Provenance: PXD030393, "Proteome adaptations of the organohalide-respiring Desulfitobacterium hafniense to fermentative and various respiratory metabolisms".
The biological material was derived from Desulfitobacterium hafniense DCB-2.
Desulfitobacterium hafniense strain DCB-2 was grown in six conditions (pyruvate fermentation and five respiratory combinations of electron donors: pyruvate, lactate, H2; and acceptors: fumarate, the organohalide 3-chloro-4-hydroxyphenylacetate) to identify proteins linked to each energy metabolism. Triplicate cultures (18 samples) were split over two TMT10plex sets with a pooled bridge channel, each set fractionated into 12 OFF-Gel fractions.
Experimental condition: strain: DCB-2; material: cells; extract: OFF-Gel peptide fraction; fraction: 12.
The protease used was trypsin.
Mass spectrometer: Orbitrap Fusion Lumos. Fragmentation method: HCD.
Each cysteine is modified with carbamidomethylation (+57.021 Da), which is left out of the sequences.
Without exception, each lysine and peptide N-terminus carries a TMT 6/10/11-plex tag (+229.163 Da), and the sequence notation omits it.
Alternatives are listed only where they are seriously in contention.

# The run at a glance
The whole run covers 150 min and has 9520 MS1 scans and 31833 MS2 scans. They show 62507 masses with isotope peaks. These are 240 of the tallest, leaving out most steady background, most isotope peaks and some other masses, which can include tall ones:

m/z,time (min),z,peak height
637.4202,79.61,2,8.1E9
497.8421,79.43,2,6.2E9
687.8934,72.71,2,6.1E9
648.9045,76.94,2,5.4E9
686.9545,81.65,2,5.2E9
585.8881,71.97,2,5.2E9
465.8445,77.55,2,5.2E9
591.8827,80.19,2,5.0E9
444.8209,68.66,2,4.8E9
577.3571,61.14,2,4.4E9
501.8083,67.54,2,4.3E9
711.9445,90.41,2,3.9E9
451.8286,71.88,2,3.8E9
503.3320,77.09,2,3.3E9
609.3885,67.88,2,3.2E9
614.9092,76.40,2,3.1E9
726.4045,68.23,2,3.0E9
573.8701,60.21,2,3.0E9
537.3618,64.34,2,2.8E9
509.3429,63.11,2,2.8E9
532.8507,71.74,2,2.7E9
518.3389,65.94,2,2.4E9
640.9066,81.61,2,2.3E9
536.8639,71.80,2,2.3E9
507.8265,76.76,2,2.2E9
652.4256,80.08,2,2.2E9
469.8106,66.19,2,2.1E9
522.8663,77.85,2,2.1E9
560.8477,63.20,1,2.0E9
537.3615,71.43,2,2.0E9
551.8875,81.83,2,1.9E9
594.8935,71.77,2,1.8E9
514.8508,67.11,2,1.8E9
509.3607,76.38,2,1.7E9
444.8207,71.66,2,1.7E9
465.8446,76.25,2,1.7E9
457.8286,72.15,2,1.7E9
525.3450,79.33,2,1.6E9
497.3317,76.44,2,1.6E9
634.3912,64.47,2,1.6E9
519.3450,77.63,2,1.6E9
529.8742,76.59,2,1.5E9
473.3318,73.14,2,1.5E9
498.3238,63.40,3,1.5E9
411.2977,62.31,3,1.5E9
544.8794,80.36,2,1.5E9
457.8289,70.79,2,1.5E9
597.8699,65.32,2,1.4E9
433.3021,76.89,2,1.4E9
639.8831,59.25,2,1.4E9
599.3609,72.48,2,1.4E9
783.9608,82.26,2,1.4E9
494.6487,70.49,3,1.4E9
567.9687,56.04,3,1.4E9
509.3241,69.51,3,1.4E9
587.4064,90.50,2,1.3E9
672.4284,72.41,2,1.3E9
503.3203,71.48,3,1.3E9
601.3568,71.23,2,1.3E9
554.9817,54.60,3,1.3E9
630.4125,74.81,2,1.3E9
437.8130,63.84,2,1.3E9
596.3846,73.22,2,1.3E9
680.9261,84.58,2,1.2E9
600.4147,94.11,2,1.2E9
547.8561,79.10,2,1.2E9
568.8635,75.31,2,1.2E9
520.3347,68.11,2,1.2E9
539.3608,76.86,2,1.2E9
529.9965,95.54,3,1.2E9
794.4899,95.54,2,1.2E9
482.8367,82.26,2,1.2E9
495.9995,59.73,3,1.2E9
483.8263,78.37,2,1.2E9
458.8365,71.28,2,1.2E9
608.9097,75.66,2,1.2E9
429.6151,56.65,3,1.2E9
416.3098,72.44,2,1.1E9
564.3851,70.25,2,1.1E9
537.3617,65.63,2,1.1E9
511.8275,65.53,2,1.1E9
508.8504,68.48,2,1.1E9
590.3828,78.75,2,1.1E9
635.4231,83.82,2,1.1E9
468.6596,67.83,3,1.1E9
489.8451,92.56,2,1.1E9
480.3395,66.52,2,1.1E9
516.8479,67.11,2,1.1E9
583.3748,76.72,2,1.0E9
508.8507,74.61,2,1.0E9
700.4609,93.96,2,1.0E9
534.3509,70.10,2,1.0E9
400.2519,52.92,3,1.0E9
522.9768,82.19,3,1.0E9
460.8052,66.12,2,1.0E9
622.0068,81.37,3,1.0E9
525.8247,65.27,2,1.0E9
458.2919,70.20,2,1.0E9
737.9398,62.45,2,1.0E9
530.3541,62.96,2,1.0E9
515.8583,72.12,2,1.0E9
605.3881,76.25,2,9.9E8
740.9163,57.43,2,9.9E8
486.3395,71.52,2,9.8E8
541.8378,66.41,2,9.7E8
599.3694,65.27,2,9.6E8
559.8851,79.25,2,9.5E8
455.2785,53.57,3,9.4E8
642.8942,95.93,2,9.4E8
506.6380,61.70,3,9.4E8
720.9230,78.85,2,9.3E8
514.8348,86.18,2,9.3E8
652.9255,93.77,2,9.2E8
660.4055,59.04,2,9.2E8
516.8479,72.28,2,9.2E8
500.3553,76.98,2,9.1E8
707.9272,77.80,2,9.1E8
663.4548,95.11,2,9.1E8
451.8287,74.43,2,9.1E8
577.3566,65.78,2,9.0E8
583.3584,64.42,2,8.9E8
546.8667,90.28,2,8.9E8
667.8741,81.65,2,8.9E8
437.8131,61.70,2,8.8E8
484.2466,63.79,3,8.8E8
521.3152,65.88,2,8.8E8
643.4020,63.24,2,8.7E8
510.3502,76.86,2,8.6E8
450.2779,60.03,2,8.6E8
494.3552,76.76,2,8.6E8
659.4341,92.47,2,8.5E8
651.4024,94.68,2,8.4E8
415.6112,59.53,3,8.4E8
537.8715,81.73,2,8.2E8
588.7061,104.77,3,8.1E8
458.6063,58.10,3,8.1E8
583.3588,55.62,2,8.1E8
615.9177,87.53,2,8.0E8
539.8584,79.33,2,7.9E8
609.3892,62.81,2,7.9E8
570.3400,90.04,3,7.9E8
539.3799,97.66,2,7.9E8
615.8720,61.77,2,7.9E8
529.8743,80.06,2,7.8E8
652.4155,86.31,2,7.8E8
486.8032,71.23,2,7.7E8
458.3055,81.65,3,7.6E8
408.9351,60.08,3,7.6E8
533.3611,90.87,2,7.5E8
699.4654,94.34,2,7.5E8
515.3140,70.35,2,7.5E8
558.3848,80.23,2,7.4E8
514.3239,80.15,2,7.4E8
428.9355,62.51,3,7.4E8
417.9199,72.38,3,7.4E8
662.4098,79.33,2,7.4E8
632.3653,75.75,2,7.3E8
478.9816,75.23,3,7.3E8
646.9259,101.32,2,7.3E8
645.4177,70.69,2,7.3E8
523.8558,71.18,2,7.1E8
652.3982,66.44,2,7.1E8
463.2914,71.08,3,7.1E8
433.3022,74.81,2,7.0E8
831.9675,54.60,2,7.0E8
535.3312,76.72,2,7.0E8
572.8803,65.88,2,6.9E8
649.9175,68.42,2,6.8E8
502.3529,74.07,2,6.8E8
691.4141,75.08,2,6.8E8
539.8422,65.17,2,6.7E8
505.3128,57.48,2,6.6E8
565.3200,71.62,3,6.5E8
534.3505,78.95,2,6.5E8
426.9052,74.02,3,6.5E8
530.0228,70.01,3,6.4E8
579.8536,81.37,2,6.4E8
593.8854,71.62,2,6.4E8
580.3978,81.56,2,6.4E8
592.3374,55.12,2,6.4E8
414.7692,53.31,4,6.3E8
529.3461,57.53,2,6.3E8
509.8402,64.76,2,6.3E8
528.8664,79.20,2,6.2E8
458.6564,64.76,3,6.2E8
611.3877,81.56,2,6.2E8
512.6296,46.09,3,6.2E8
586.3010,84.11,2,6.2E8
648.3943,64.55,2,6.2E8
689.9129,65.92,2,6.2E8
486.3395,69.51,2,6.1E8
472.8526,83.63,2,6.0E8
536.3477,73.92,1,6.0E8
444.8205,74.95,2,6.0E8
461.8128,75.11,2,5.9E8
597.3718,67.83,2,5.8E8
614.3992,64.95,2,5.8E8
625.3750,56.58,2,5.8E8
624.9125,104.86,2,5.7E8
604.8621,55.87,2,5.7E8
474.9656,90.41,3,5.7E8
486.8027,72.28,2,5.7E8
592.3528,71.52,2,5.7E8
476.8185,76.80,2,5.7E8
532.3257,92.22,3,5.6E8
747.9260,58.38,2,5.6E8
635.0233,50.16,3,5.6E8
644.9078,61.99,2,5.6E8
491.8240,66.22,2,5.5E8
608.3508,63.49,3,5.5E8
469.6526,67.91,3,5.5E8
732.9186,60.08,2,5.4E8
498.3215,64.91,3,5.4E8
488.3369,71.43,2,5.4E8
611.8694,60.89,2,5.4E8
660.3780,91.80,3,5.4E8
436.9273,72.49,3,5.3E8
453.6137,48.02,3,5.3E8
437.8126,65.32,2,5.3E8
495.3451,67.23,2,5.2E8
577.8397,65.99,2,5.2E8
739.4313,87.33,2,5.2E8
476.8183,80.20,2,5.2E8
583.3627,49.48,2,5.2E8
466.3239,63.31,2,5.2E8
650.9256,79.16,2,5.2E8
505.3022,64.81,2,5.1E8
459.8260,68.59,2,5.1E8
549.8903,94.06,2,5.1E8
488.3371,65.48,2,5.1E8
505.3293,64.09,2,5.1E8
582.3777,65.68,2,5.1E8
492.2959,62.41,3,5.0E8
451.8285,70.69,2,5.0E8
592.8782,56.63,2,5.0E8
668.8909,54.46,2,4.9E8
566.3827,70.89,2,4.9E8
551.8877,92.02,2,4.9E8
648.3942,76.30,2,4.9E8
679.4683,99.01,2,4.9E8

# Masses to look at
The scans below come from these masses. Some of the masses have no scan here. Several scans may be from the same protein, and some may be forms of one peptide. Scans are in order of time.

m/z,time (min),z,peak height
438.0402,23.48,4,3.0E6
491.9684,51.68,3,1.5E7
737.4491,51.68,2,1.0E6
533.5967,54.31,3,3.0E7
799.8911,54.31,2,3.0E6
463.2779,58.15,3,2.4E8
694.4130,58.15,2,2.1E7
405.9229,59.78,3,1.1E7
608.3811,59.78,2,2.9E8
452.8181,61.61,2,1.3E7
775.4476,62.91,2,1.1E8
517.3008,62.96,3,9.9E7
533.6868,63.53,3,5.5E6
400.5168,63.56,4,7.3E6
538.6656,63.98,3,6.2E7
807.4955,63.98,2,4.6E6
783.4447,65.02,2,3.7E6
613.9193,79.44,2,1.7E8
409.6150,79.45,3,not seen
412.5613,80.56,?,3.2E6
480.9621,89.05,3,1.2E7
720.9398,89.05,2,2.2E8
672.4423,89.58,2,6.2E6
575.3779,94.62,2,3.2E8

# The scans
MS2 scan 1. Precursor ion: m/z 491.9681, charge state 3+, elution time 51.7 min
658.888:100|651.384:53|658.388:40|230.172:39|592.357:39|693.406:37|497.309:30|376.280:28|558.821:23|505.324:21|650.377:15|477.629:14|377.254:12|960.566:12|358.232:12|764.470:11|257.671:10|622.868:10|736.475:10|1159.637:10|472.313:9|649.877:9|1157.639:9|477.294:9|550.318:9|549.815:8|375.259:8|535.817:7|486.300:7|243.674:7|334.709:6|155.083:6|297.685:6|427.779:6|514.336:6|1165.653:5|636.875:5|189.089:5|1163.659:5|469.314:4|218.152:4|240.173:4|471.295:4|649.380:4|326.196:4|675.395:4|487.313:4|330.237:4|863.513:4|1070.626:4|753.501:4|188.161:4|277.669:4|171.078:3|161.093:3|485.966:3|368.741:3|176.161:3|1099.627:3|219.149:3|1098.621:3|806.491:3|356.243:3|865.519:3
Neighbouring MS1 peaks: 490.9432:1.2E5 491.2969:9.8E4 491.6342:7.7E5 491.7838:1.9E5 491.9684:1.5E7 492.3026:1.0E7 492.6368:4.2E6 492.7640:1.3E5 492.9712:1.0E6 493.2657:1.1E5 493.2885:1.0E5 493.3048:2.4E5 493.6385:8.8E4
Identified fragments:
y1 376.280
y2 505.324
y3 592.357
y4 693.406
y5 806.491
y6 863.513
y7 960.566
b1 358.232
b2 514.336
b2++ 257.671
b4++ 334.709
b8 1098.621
b8++ 549.815
y2-H2O 487.313
y4-H2O 675.395
b2-NH3 497.309
b3-NH3++ 297.685
b4-NH3 651.384
b4-NH3++ 326.196
b5-NH3 764.470
b6-NH3 865.519
a1 330.237
a8 1070.626
parent-H2O+++ 485.966
internal-PG 155.083
internal-TS-CO 161.093
internal-TS-H2O 171.078
internal-TS 189.089
tag ion 230.172
b8++ isotope 550.318
b8 isotope 1099.627
Top hit: QRPGITSEK
Estimated confidence: 99%

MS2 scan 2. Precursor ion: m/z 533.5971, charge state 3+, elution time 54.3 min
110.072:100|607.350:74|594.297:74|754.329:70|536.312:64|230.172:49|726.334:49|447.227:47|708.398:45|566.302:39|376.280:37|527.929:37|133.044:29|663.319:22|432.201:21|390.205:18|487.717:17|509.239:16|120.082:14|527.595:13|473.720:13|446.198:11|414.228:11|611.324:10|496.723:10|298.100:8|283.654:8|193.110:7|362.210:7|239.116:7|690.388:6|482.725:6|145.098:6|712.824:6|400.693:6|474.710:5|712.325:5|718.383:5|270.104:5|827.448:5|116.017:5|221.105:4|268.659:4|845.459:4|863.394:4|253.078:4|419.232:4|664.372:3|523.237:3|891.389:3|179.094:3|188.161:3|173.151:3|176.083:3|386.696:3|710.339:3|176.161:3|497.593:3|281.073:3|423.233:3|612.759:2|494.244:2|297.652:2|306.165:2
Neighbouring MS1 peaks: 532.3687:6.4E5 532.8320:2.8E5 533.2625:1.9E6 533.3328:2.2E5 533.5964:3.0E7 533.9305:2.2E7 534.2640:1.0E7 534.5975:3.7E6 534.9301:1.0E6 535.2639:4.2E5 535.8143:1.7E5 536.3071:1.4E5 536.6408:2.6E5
Identified fragments:
y1 376.280
y2 536.312
y2++ 268.659
y3 607.350
y4 708.398
y5 845.459
y5++ 423.233
b1 390.205
b2 447.227
b3 594.297
b4 754.329
b5 891.389
b5++ 446.198
b6++ 496.723
y4-H2O 690.388
y5-H2O 827.448
y5-H2O++ 414.228
y6-H2O++ 494.244
b6-H2O++ 487.717
b7-H2O++ 523.237
a1 362.210
a2 419.232
a3 566.302
a4 726.334
a5 863.394
parent-H2O+++ 527.595
internal-HT-H2O 221.105
internal-HT 239.116
internal-CH-CO 270.104
internal-CH 298.100
immonium H 110.072
immonium F 120.082
immonium C(cam) 133.044
tag ion 230.172
Top hit: CGFCHTACK
Estimated confidence: 99%

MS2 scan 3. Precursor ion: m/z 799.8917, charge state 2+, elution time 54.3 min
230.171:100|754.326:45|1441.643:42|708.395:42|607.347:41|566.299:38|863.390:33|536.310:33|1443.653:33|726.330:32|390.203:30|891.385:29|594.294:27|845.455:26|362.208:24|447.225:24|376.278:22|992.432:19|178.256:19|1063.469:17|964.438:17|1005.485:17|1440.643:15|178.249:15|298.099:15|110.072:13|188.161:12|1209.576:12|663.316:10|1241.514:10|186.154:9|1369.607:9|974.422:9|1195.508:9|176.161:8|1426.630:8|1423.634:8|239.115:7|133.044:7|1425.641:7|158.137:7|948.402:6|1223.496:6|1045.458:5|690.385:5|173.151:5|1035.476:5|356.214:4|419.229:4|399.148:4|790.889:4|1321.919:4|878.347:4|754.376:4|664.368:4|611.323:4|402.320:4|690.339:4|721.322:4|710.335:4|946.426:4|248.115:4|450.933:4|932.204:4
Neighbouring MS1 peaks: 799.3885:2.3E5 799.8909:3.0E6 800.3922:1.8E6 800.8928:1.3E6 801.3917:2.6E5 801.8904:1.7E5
The same neutral mass as scan 2, in a different charge state and at about the same time. Shared peaks include that scan's b3, b4, b5, y1, y2, y3, y4 and y5.
Identified fragments:
y1 376.278
y2 536.310
y3 607.347
y4 708.395
y5 845.455
y6 1005.485
y8 1209.576
b1 390.203
b2 447.225
b3 594.294
b4 754.326
b5 891.385
b6 992.432
b7 1063.469
b8 1223.496
y4-H2O 690.385
b6-H2O 974.422
b7-H2O 1045.458
a1 362.208
a2 419.229
a3 566.299
a4 726.330
a5 863.390
a6 964.438
a7 1035.476
a8 1195.508
parent-H2O++ 790.889
internal-HT 239.115
internal-CH 298.099
internal-CHT 399.148
immonium H 110.072
immonium C(cam) 133.044
tag ion 230.171
Top hit: CGFCHTACK
Estimated confidence: 99%

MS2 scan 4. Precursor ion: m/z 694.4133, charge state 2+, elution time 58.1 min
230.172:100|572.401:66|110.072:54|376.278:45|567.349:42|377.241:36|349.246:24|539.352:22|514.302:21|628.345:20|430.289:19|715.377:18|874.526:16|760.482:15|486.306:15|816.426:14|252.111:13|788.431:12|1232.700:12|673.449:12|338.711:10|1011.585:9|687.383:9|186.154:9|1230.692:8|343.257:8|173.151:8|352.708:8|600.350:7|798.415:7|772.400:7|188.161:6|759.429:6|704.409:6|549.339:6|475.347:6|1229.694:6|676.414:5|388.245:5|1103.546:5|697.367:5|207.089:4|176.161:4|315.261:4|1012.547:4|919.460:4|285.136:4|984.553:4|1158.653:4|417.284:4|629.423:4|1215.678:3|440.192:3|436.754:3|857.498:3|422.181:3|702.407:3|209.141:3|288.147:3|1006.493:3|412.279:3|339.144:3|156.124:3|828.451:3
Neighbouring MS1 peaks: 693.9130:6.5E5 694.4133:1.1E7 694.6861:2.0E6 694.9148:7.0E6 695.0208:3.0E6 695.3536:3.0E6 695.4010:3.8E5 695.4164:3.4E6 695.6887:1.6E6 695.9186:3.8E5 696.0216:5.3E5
Identified fragments:
y1 376.278
y2 475.347
y3 572.401
y4 673.449
y5 760.482
y6 874.526
y7 1011.585
b1 377.241
b2 514.302
b3 628.345
b4 715.377
b5 816.426
b7 1012.547
y6-NH3 857.498
b4-H2O 697.367
b5-H2O 798.415
a1 349.246
a2 486.306
a3 600.350
a4 687.383
a5 788.431
a7 984.553
internal-HN 252.111
internal-HNS 339.144
internal-HNST 440.192
immonium H 110.072
tag ion 230.172
Top hit: FHNSTPVK
Estimated confidence: 99%

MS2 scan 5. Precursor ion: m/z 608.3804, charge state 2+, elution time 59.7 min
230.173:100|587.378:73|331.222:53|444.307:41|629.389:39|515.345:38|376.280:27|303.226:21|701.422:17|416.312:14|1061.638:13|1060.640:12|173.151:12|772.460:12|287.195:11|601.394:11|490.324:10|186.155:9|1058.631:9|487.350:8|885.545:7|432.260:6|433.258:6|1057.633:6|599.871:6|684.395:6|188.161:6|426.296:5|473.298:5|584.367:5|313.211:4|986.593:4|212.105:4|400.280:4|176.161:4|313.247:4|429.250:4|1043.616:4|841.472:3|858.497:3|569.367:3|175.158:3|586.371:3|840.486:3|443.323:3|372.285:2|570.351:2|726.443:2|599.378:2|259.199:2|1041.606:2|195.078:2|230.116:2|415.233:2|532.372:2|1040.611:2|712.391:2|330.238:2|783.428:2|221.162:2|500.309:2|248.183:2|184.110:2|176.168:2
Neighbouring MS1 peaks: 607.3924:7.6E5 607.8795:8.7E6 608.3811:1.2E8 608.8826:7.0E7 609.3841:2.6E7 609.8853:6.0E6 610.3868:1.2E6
Identified fragments:
y1 376.280
y2 490.324
y3 587.378
y4 701.422
y5 772.460
y6 885.545
b1 331.222
b2 444.307
b3 515.345
b4 629.389
b5 726.443
b6 840.486
y2-NH3 473.298
y3-H2O 569.367
y3-NH3 570.351
y4-NH3 684.395
b2-H2O 426.296
a1 303.226
a2 416.312
a3 487.350
a4 601.394
parent-H2O++ 599.378
parent-NH3++ 599.871
internal-NP-CO 184.110
internal-NP 212.105
tag ion 230.173
Top hit: TLANPNK
Estimated confidence: 99%

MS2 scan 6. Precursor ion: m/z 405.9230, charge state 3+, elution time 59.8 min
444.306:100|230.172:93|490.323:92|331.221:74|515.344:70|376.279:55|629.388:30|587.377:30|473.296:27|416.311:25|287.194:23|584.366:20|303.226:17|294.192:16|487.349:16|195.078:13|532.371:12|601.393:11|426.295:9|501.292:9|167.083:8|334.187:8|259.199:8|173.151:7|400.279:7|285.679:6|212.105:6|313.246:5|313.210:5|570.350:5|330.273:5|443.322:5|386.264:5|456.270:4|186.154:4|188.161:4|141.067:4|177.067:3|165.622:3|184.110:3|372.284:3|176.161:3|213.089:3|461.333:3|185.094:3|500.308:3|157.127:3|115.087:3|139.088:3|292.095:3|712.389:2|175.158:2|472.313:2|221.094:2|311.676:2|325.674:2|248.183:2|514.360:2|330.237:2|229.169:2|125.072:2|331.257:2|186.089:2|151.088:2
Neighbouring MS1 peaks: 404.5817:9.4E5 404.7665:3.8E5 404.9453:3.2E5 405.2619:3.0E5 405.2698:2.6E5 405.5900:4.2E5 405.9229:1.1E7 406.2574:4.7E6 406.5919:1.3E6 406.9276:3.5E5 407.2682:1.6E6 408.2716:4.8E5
The same neutral mass as scan 5, in a different charge state and at about the same time. Recurring here: that scan's b1, b2, b3, b4, y1, y2 and y3.
Identified fragments:
y1 376.279
y2 490.323
y3 587.377
y3++ 294.192
b1 331.221
b2 444.306
b3 515.344
b4 629.388
y2-H2O 472.313
y2-NH3 473.296
y3-NH3 570.350
y3-NH3++ 285.679
b2-H2O 426.295
a1 303.226
a2 416.311
a3 487.349
a4 601.393
internal-NP-CO 184.110
internal-AN 186.089
internal-NP 212.105
tag ion 230.172
Top hit: TLANPNK
Estimated confidence: 99%

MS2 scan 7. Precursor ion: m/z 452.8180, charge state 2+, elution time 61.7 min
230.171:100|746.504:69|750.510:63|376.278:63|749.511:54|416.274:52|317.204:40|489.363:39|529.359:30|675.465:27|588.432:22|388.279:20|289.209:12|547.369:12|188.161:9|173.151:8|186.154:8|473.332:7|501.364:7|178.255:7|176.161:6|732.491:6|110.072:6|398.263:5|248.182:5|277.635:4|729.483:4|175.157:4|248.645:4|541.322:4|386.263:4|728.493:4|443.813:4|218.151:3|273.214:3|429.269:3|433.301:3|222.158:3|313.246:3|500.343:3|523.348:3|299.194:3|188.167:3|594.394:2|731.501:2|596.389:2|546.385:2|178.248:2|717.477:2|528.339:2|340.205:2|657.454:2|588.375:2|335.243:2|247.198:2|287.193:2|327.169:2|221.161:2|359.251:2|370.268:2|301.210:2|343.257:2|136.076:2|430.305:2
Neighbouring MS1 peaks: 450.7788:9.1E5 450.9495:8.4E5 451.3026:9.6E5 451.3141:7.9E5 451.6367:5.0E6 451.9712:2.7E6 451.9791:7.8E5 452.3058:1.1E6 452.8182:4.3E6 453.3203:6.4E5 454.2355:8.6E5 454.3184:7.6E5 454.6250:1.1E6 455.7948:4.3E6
Identified fragments: no assignments
Top hit: no peptide assigned

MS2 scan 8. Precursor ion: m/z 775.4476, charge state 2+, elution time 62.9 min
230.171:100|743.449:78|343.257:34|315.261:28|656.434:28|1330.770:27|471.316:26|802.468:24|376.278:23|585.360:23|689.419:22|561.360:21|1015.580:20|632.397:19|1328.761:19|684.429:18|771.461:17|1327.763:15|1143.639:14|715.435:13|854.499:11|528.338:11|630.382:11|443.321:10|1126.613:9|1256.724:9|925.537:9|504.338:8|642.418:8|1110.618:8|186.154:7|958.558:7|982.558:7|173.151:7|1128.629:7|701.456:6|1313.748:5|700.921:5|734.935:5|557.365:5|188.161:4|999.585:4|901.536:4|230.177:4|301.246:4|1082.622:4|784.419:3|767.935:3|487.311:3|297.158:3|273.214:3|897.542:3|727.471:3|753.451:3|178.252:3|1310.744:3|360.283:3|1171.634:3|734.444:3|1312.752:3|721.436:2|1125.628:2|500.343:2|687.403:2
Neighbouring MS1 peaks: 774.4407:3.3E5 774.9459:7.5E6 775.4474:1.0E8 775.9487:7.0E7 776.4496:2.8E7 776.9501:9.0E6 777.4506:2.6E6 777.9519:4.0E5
Identified fragments:
y1 376.278
y2 504.338
y3 561.360
y4 632.397
b1 343.257
b2 471.316
b3 528.338
b4 585.360
b5 684.429
b6 771.461
y2-NH3 487.311
y5-CH4SO 715.435
y6-CH4SO 802.468
y7-CH4SO 901.536
y8-CH4SO 958.558
y9-CH4SO 1015.580
y10-CH4SO 1143.639
b6-H2O 753.451
b7-CH4SO 854.499
b8-CH4SO 925.537
b9-CH4SO 982.558
b10-CH4SO 1110.618
a1 315.261
a2 443.321
a3 500.343
a4 557.365
a5 656.434
parent-CH4SO++ 743.449
tag ion 230.171
Top hit: LQGGVSM[Oxidation]AGQK
Estimated confidence: 99%

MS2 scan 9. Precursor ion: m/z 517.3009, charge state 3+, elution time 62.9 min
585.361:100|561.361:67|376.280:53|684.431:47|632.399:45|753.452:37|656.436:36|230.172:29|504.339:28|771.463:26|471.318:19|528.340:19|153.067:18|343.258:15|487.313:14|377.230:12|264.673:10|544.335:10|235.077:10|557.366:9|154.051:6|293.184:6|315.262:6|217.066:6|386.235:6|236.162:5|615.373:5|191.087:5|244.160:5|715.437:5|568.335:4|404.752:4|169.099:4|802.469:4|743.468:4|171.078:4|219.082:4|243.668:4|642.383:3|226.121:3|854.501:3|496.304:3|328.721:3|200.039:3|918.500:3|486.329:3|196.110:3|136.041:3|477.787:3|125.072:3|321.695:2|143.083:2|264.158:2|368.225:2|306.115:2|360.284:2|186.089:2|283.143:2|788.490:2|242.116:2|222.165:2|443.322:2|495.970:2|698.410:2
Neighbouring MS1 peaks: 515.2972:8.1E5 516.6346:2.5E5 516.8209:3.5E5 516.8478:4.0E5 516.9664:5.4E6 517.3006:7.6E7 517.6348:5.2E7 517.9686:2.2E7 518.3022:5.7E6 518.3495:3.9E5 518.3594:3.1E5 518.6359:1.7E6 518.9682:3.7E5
Same neutral mass as scan 8, at another charge and at about the same time. Shared peaks include scan 8's b3, b4, b5, b6, y1, y2, y3 and y4.
Identified fragments:
y1 376.280
y2 504.339
y3 561.361
y4 632.399
b1 343.258
b2 471.318
b3 528.340
b4 585.361
b5 684.431
b6 771.463
b7 918.500
y2-H2O 486.329
y2-NH3 487.313
y2-NH3++ 244.160
y3-NH3 544.335
y4-NH3 615.373
y5-CH4SO 715.437
y6-CH4SO 802.469
b4-NH3 568.335
b6-H2O 753.452
b7-CH4SO 854.501
a1 315.262
a2 443.322
a4 557.366
a5 656.436
a6 743.468
parent-CH4SO+++ 495.970
internal-QG 186.089
internal-M[Oxidation]A-CO 191.087
internal-SM[Oxidation]-H2O 217.066
internal-M[Oxidation]A 219.082
internal-SM[Oxidation] 235.077
internal-SM[Oxidation]A 306.115
tag ion 230.172
parent-CH4SO+++ isotope 496.304
Top hit: LQGGVSM[Oxidation]AGQK
Estimated confidence: 99%

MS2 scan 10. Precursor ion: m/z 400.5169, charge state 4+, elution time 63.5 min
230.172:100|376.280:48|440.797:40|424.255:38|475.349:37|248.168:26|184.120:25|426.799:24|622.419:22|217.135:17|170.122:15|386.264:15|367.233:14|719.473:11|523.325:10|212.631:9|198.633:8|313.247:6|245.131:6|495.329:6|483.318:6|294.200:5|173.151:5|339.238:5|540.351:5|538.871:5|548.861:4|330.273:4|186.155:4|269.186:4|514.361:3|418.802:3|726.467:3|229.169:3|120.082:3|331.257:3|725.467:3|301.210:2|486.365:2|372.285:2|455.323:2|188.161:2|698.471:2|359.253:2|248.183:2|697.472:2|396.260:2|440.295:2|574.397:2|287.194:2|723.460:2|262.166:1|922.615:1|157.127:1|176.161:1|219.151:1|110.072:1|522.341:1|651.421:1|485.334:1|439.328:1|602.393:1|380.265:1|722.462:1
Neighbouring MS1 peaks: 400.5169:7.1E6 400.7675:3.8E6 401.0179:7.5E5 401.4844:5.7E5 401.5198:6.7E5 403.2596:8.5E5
Identified fragments:
y1 376.280
y2 475.349
y3 622.419
y4 719.473
y5++ 538.871
b1 367.233
b1++ 184.120
b2 424.255
b2++ 212.631
b3 523.325
b3++ 262.166
b4++ 440.797
b4+++ 294.200
y1-NH3 359.253
a1 339.238
a3 495.329
parent-NH3++++ 396.260
internal-PF-CO 217.135
internal-PF 245.131
internal-KP 455.323
internal-GVK 514.361
internal-KPF 602.393
immonium H 110.072
immonium F 120.082
tag ion 230.172
Top hit: HGVKPFVK
Estimated confidence: 99%

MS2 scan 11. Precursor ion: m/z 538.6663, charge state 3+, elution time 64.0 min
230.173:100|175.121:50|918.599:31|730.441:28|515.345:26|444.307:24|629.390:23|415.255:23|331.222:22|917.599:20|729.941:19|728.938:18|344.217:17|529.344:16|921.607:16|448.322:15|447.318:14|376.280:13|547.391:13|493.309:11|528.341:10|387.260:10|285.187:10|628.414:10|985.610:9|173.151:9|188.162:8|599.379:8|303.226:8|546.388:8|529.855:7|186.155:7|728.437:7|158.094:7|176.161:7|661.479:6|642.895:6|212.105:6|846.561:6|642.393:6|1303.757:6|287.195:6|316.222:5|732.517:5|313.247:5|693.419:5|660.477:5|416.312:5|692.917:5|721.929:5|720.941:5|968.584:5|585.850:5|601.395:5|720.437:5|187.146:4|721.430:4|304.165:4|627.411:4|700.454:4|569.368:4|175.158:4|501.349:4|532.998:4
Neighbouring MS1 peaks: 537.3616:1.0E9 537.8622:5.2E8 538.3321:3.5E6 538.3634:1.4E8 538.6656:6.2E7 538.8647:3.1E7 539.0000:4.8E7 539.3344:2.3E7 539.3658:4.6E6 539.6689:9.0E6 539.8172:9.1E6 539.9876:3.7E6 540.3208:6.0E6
Relative to scan 6, this peptide measures about 398.23 Da heavier. Recurring here: that scan's b1, b2, b3 and b4. Moved by the same mass, divided by the ion's charge: that scan's y3 to 985.610 (y6 here), y3++ to 493.309 (y6++ here).
Identified fragments:
y1 175.121
y2 304.165
y6 985.610
y6++ 493.309
y8++ 585.850
y9++ 642.393
b1 331.222
b2 444.307
b3 515.345
b4 629.390
b7++ 599.379
b9++ 720.437
y1-NH3 158.094
y6-NH3 968.584
a1 303.226
a2 416.312
a4 601.395
parent-NH3+++ 532.998
internal-PNK 569.368
tag ion 230.173
y9++ isotope 642.895
b9++ isotope 720.941
Top hit: TLANPNKLER
Estimated confidence: 99%

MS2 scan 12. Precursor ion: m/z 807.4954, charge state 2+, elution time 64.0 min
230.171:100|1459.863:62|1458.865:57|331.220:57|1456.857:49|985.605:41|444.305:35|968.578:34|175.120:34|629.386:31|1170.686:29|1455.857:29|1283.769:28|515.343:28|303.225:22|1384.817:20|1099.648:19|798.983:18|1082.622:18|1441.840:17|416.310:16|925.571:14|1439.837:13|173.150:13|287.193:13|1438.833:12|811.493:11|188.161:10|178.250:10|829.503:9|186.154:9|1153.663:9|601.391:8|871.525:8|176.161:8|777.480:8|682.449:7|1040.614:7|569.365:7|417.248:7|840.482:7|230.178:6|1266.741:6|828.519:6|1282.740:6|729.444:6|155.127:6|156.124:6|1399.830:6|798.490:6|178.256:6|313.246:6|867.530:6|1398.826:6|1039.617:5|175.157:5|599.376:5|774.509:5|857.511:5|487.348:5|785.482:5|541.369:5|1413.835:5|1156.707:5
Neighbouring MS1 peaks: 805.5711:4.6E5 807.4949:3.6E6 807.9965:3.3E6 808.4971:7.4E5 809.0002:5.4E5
Same neutral mass as scan 11, in a different charge state and at about the same time. The peaks in common include scan 11's b1, b2, b3, b4, b7++, y1 and y6.
Identified fragments:
y1 175.120
y3 417.248
y4 774.509
y6 985.605
y7 1099.648
y8 1170.686
y9 1283.769
b1 331.220
b2 444.305
b3 515.343
b4 629.386
b6 840.482
b7++ 599.376
y5-NH3 871.525
y6-NH3 968.578
y7-NH3 1082.622
y8-NH3 1153.663
y9-NH3 1266.741
a1 303.225
a2 416.310
a3 487.348
a4 601.391
parent-H2O++ 798.490
parent-NH3++ 798.983
internal-PNK 569.365
internal-PNKL 682.449
internal-PNKLE 811.493
tag ion 230.171
Top hit: TLANPNKLER
Estimated confidence: 99%

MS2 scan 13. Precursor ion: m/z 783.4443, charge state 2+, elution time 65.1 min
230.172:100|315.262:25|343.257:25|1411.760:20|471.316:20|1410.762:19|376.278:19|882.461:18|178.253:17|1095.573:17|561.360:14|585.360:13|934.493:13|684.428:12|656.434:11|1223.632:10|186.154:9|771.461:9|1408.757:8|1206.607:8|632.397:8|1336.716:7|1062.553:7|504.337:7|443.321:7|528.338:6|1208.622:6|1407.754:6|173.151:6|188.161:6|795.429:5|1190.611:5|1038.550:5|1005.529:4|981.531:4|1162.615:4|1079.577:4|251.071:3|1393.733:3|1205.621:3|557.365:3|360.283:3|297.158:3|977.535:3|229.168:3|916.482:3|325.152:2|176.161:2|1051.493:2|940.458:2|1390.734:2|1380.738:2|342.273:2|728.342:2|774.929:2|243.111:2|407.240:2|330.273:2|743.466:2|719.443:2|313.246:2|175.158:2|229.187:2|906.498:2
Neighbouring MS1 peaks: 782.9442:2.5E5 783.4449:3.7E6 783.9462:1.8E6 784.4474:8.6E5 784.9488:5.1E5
Relative to scan 9, this peptide measures about 15.99 Da heavier. Shared peaks include scan 9's b3, b4, b5, b6, y1, y2, y3 and y4. Moved by the same mass: that scan's b7 to 934.493.
Identified fragments:
y1 376.278
y2 504.337
y3 561.360
y4 632.397
y5 795.429
y6 882.461
y7 981.531
y8 1038.550
y9 1095.573
y10 1223.632
b1 343.257
b2 471.316
b3 528.338
b4 585.360
b5 684.428
b6 771.461
b7 934.493
b8 1005.529
b9 1062.553
b10 1190.611
y10-H2O 1205.621
y10-NH3 1206.607
b7-H2O 916.482
a1 315.262
a2 443.321
a4 557.365
a5 656.434
a6 743.466
a7 906.498
a8 977.535
a10 1162.615
parent-NH3++ 774.929
internal-QGG 243.111
internal-SM[Dioxidation] 251.071
tag ion 230.172
Top hit: LQGGVSM[Dioxidation]AGQK
Estimated confidence: 90%

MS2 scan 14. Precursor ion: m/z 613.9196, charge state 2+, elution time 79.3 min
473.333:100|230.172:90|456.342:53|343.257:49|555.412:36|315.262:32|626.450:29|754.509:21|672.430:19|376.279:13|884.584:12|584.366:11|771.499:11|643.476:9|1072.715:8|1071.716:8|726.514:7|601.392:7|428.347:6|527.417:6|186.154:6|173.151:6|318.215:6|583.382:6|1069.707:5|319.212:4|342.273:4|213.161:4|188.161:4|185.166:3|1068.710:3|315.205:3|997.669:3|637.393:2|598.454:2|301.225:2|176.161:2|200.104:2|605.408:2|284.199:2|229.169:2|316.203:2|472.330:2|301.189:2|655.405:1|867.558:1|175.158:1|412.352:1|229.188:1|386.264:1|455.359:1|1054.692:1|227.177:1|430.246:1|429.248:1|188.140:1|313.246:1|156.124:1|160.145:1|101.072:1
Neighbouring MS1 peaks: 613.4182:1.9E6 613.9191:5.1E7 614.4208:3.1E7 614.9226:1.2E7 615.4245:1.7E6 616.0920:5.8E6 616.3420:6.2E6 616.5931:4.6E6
Identified fragments:
y1 376.279
y2 473.333
y3 601.392
y4 672.430
y5 771.499
y6 884.584
b1 343.257
b2 456.342
b3 555.412
b4 626.450
b5 754.509
y3-H2O 583.382
y3-NH3 584.366
y4-NH3 655.405
y6-NH3 867.558
a1 315.262
a2 428.347
a3 527.417
a4 598.454
a5 726.514
parent-NH3++ 605.408
internal-LV-CO 185.166
internal-AQ 200.104
internal-LV 213.161
internal-LVA 284.199
immonium Q 101.072
tag ion 230.172
Top hit: ILVAQPK
Estimated confidence: 99%

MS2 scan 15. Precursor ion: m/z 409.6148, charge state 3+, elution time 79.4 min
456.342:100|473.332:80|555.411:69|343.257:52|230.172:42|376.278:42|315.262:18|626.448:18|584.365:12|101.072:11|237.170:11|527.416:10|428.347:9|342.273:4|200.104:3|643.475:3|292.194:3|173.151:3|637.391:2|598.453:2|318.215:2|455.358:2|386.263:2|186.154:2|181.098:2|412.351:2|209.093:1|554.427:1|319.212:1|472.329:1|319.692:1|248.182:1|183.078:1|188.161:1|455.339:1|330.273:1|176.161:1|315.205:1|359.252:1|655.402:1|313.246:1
The same neutral mass as scan 14, at another charge and at about the same time. Shared peaks include scan 14's b1, b2, b3, b4, y1 and y2.
Identified fragments:
y1 376.278
y2 473.332
y2++ 237.170
b1 343.257
b2 456.342
b3 555.411
b4 626.448
y1-NH3 359.252
y3-NH3 584.365
y4-NH3 655.402
a1 315.262
a2 428.347
a3 527.416
a4 598.453
internal-AQ 200.104
immonium Q 101.072
tag ion 230.172
Top hit: ILVAQPK
Estimated confidence: 99%

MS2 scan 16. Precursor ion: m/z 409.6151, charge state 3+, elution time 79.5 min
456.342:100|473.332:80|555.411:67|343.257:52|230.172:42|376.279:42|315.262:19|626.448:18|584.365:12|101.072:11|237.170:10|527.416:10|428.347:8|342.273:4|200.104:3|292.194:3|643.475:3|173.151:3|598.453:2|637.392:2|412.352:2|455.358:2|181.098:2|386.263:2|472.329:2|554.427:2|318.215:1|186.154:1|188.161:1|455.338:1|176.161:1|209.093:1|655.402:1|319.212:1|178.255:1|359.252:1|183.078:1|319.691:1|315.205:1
Same precursor as scan 15 and at about the same time. Shared peaks include that scan's b1, b2, b3, b4, y1, y2 and y2++.
Identified fragments:
y1 376.279
y2 473.332
y2++ 237.170
b1 343.257
b2 456.342
b3 555.411
b4 626.448
y1-NH3 359.252
y3-NH3 584.365
y4-NH3 655.402
a1 315.262
a2 428.347
a3 527.416
a4 598.453
internal-AQ 200.104
immonium Q 101.072
tag ion 230.172
Top hit: ILVAQPK
Estimated confidence: 99%

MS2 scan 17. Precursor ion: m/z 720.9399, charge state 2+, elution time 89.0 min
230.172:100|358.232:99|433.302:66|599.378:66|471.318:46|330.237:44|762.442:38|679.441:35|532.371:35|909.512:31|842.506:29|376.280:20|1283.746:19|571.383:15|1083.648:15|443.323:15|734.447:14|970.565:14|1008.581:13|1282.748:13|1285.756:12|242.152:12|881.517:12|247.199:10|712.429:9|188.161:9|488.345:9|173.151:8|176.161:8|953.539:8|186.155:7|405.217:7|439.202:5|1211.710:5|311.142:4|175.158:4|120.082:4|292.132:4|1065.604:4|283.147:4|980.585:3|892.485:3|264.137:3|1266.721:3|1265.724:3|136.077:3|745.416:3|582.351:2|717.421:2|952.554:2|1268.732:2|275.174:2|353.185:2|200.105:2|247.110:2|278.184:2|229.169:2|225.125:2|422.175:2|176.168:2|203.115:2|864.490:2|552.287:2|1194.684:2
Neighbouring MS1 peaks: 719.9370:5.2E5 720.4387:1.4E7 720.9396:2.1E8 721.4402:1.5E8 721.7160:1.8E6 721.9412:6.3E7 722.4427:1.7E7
Identified fragments:
y1 376.280
y2 433.302
y3 532.371
y4 679.441
y5 842.506
y6 970.565
y7 1083.648
b1 358.232
b2 471.318
b3 599.378
b4 762.442
b5 909.512
b6 1008.581
b7 1065.604
y6-NH3 953.539
b3-NH3 582.351
b4-NH3 745.416
b5-NH3 892.485
a1 330.237
a2 443.323
a3 571.383
a4 734.447
a5 881.517
a6 980.585
parent-NH3++ 712.429
internal-LQ 242.152
internal-QY-CO 264.137
internal-YF-CO 283.147
internal-QY 292.132
internal-YF 311.142
internal-LQY 405.217
internal-QYF 439.202
internal-LQYF 552.287
immonium F 120.082
immonium Y 136.077
tag ion 230.172
Top hit: QLQYFVGK
Estimated confidence: 99%

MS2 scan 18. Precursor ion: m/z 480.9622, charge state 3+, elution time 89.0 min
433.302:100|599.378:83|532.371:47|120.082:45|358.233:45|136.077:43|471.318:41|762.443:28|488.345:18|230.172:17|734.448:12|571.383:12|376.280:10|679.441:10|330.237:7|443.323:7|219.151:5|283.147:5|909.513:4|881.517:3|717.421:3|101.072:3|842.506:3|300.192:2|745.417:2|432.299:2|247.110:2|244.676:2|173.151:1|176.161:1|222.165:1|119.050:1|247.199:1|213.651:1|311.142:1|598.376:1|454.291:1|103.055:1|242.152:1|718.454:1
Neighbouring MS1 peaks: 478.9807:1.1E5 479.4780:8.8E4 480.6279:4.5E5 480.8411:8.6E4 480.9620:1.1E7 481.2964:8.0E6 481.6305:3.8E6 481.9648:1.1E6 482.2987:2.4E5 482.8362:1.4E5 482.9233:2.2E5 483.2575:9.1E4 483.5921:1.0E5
Same neutral mass as scan 17, at another charge and at about the same time. The peaks in common include that scan's b3, b4, b5, y1, y2, y3, y4 and y5.
Identified fragments:
y1 376.280
y2 433.302
y3 532.371
y4 679.441
y5 842.506
b1 358.233
b2 471.318
b3 599.378
b4 762.443
b5 909.513
b2-NH3 454.291
b4-NH3 745.417
a1 330.237
a2 443.323
a3 571.383
a4 734.448
a5 881.517
internal-LQ 242.152
internal-YF-CO 283.147
internal-YF 311.142
immonium Q 101.072
immonium F 120.082
immonium Y 136.077
tag ion 230.172
Top hit: QLQYFVGK
Estimated confidence: 99%

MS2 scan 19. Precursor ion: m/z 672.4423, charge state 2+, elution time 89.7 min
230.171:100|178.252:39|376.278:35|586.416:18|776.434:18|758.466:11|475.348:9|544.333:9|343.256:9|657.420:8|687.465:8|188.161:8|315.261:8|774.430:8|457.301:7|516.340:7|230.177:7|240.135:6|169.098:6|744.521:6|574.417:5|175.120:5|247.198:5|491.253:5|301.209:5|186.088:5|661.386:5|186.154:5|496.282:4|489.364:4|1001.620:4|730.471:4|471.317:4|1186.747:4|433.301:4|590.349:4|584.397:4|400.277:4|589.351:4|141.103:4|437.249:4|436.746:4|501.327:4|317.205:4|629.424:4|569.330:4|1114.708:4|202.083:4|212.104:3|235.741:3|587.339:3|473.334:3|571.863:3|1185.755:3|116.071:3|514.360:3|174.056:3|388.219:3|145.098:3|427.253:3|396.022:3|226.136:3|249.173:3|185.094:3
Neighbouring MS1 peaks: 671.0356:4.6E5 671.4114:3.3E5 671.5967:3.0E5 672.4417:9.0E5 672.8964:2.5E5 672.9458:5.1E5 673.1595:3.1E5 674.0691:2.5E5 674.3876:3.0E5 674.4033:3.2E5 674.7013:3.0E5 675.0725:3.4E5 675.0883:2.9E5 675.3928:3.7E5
Identified fragments: no assignments
Top hit: no reliable match

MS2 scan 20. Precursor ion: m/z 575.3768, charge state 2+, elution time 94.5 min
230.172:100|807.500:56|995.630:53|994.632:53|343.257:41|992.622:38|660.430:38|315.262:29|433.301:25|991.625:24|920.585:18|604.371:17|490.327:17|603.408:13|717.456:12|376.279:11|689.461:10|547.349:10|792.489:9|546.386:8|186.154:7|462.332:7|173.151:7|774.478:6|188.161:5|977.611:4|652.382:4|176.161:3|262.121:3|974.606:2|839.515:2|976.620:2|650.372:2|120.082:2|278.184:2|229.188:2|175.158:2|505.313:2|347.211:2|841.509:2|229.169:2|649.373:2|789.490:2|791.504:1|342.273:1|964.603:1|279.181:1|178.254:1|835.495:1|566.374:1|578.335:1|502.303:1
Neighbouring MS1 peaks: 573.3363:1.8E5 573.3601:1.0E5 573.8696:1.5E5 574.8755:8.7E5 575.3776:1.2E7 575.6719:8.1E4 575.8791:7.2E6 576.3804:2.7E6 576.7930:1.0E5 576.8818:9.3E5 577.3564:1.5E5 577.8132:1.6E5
Identified fragments:
y1 376.279
y2 433.301
y3 546.386
y4 603.408
y5 660.430
y6 807.500
b1 343.257
b2 490.327
b3 547.349
b4 604.371
b5 717.456
b6 774.478
a1 315.262
a2 462.332
a5 689.461
parent-H2O++ 566.374
internal-FGG 262.121
immonium F 120.082
tag ion 230.172
Top hit: LFGGLGK
Estimated confidence: 99%

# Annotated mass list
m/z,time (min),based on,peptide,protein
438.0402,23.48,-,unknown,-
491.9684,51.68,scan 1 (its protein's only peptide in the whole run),QRPGITSEK,HD superfamily metal-dependent phosphohydrolase (B8G1I3) (rests on one peptide)
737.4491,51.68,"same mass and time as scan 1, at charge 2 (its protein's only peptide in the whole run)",QRPGITSEK,HD superfamily metal-dependent phosphohydrolase (B8G1I3) (rests on one peptide)
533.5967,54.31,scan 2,CGFCHTACK,Glycolate oxidase iron-sulfur subunit (B8FVI7)
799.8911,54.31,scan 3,CGFCHTACK,Glycolate oxidase iron-sulfur subunit (B8FVI7)
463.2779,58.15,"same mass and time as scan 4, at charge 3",FHNSTPVK,Glycolate oxidase iron-sulfur subunit (B8FVI7)
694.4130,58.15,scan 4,FHNSTPVK,Glycolate oxidase iron-sulfur subunit (B8FVI7)
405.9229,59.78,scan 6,TLANPNK,Glycolate oxidase iron-sulfur subunit (B8FVI7)
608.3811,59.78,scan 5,TLANPNK,Glycolate oxidase iron-sulfur subunit (B8FVI7)
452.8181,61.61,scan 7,unknown,-
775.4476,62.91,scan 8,LQGGVSM[Oxidation]AGQK,Glycolate oxidase iron-sulfur subunit (B8FVI7)
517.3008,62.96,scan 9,LQGGVSM[Oxidation]AGQK,Glycolate oxidase iron-sulfur subunit (B8FVI7)
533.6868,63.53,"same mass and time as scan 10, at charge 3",HGVKPFVK,Glycolate oxidase iron-sulfur subunit (B8FVI7)
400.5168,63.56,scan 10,HGVKPFVK,Glycolate oxidase iron-sulfur subunit (B8FVI7)
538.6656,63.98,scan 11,TLANPNKLER,Glycolate oxidase iron-sulfur subunit (B8FVI7)
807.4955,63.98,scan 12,TLANPNKLER,Glycolate oxidase iron-sulfur subunit (B8FVI7)
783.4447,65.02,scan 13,LQGGVSM[Dioxidation]AGQK,Glycolate oxidase iron-sulfur subunit (B8FVI7)
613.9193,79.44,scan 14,ILVAQPK,Glycolate oxidase iron-sulfur subunit (B8FVI7)
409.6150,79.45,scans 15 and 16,ILVAQPK,Glycolate oxidase iron-sulfur subunit (B8FVI7)
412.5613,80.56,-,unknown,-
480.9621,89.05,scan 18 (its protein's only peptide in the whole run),QLQYFVGK,PRC-barrel domain-containing protein (B8G023) (rests on one peptide)
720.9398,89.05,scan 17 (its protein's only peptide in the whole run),QLQYFVGK,PRC-barrel domain-containing protein (B8G023) (rests on one peptide)
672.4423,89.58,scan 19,unknown,-
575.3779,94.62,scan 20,LFGGLGK,Glycolate oxidase iron-sulfur subunit (B8FVI7)

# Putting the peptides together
- Scans 2, 3, 4, 5, 6, 8, 9, 10, 11, 12, 13, 14, 15, 16 and 20: 8 peptides of Glycolate oxidase iron-sulfur subunit (Dhaf_4384, B8FVI7). These scans cover residues 17-25, 96-103, 109-118, 122-128, 163-169, 296-303 and 388-398 of its 414 residues.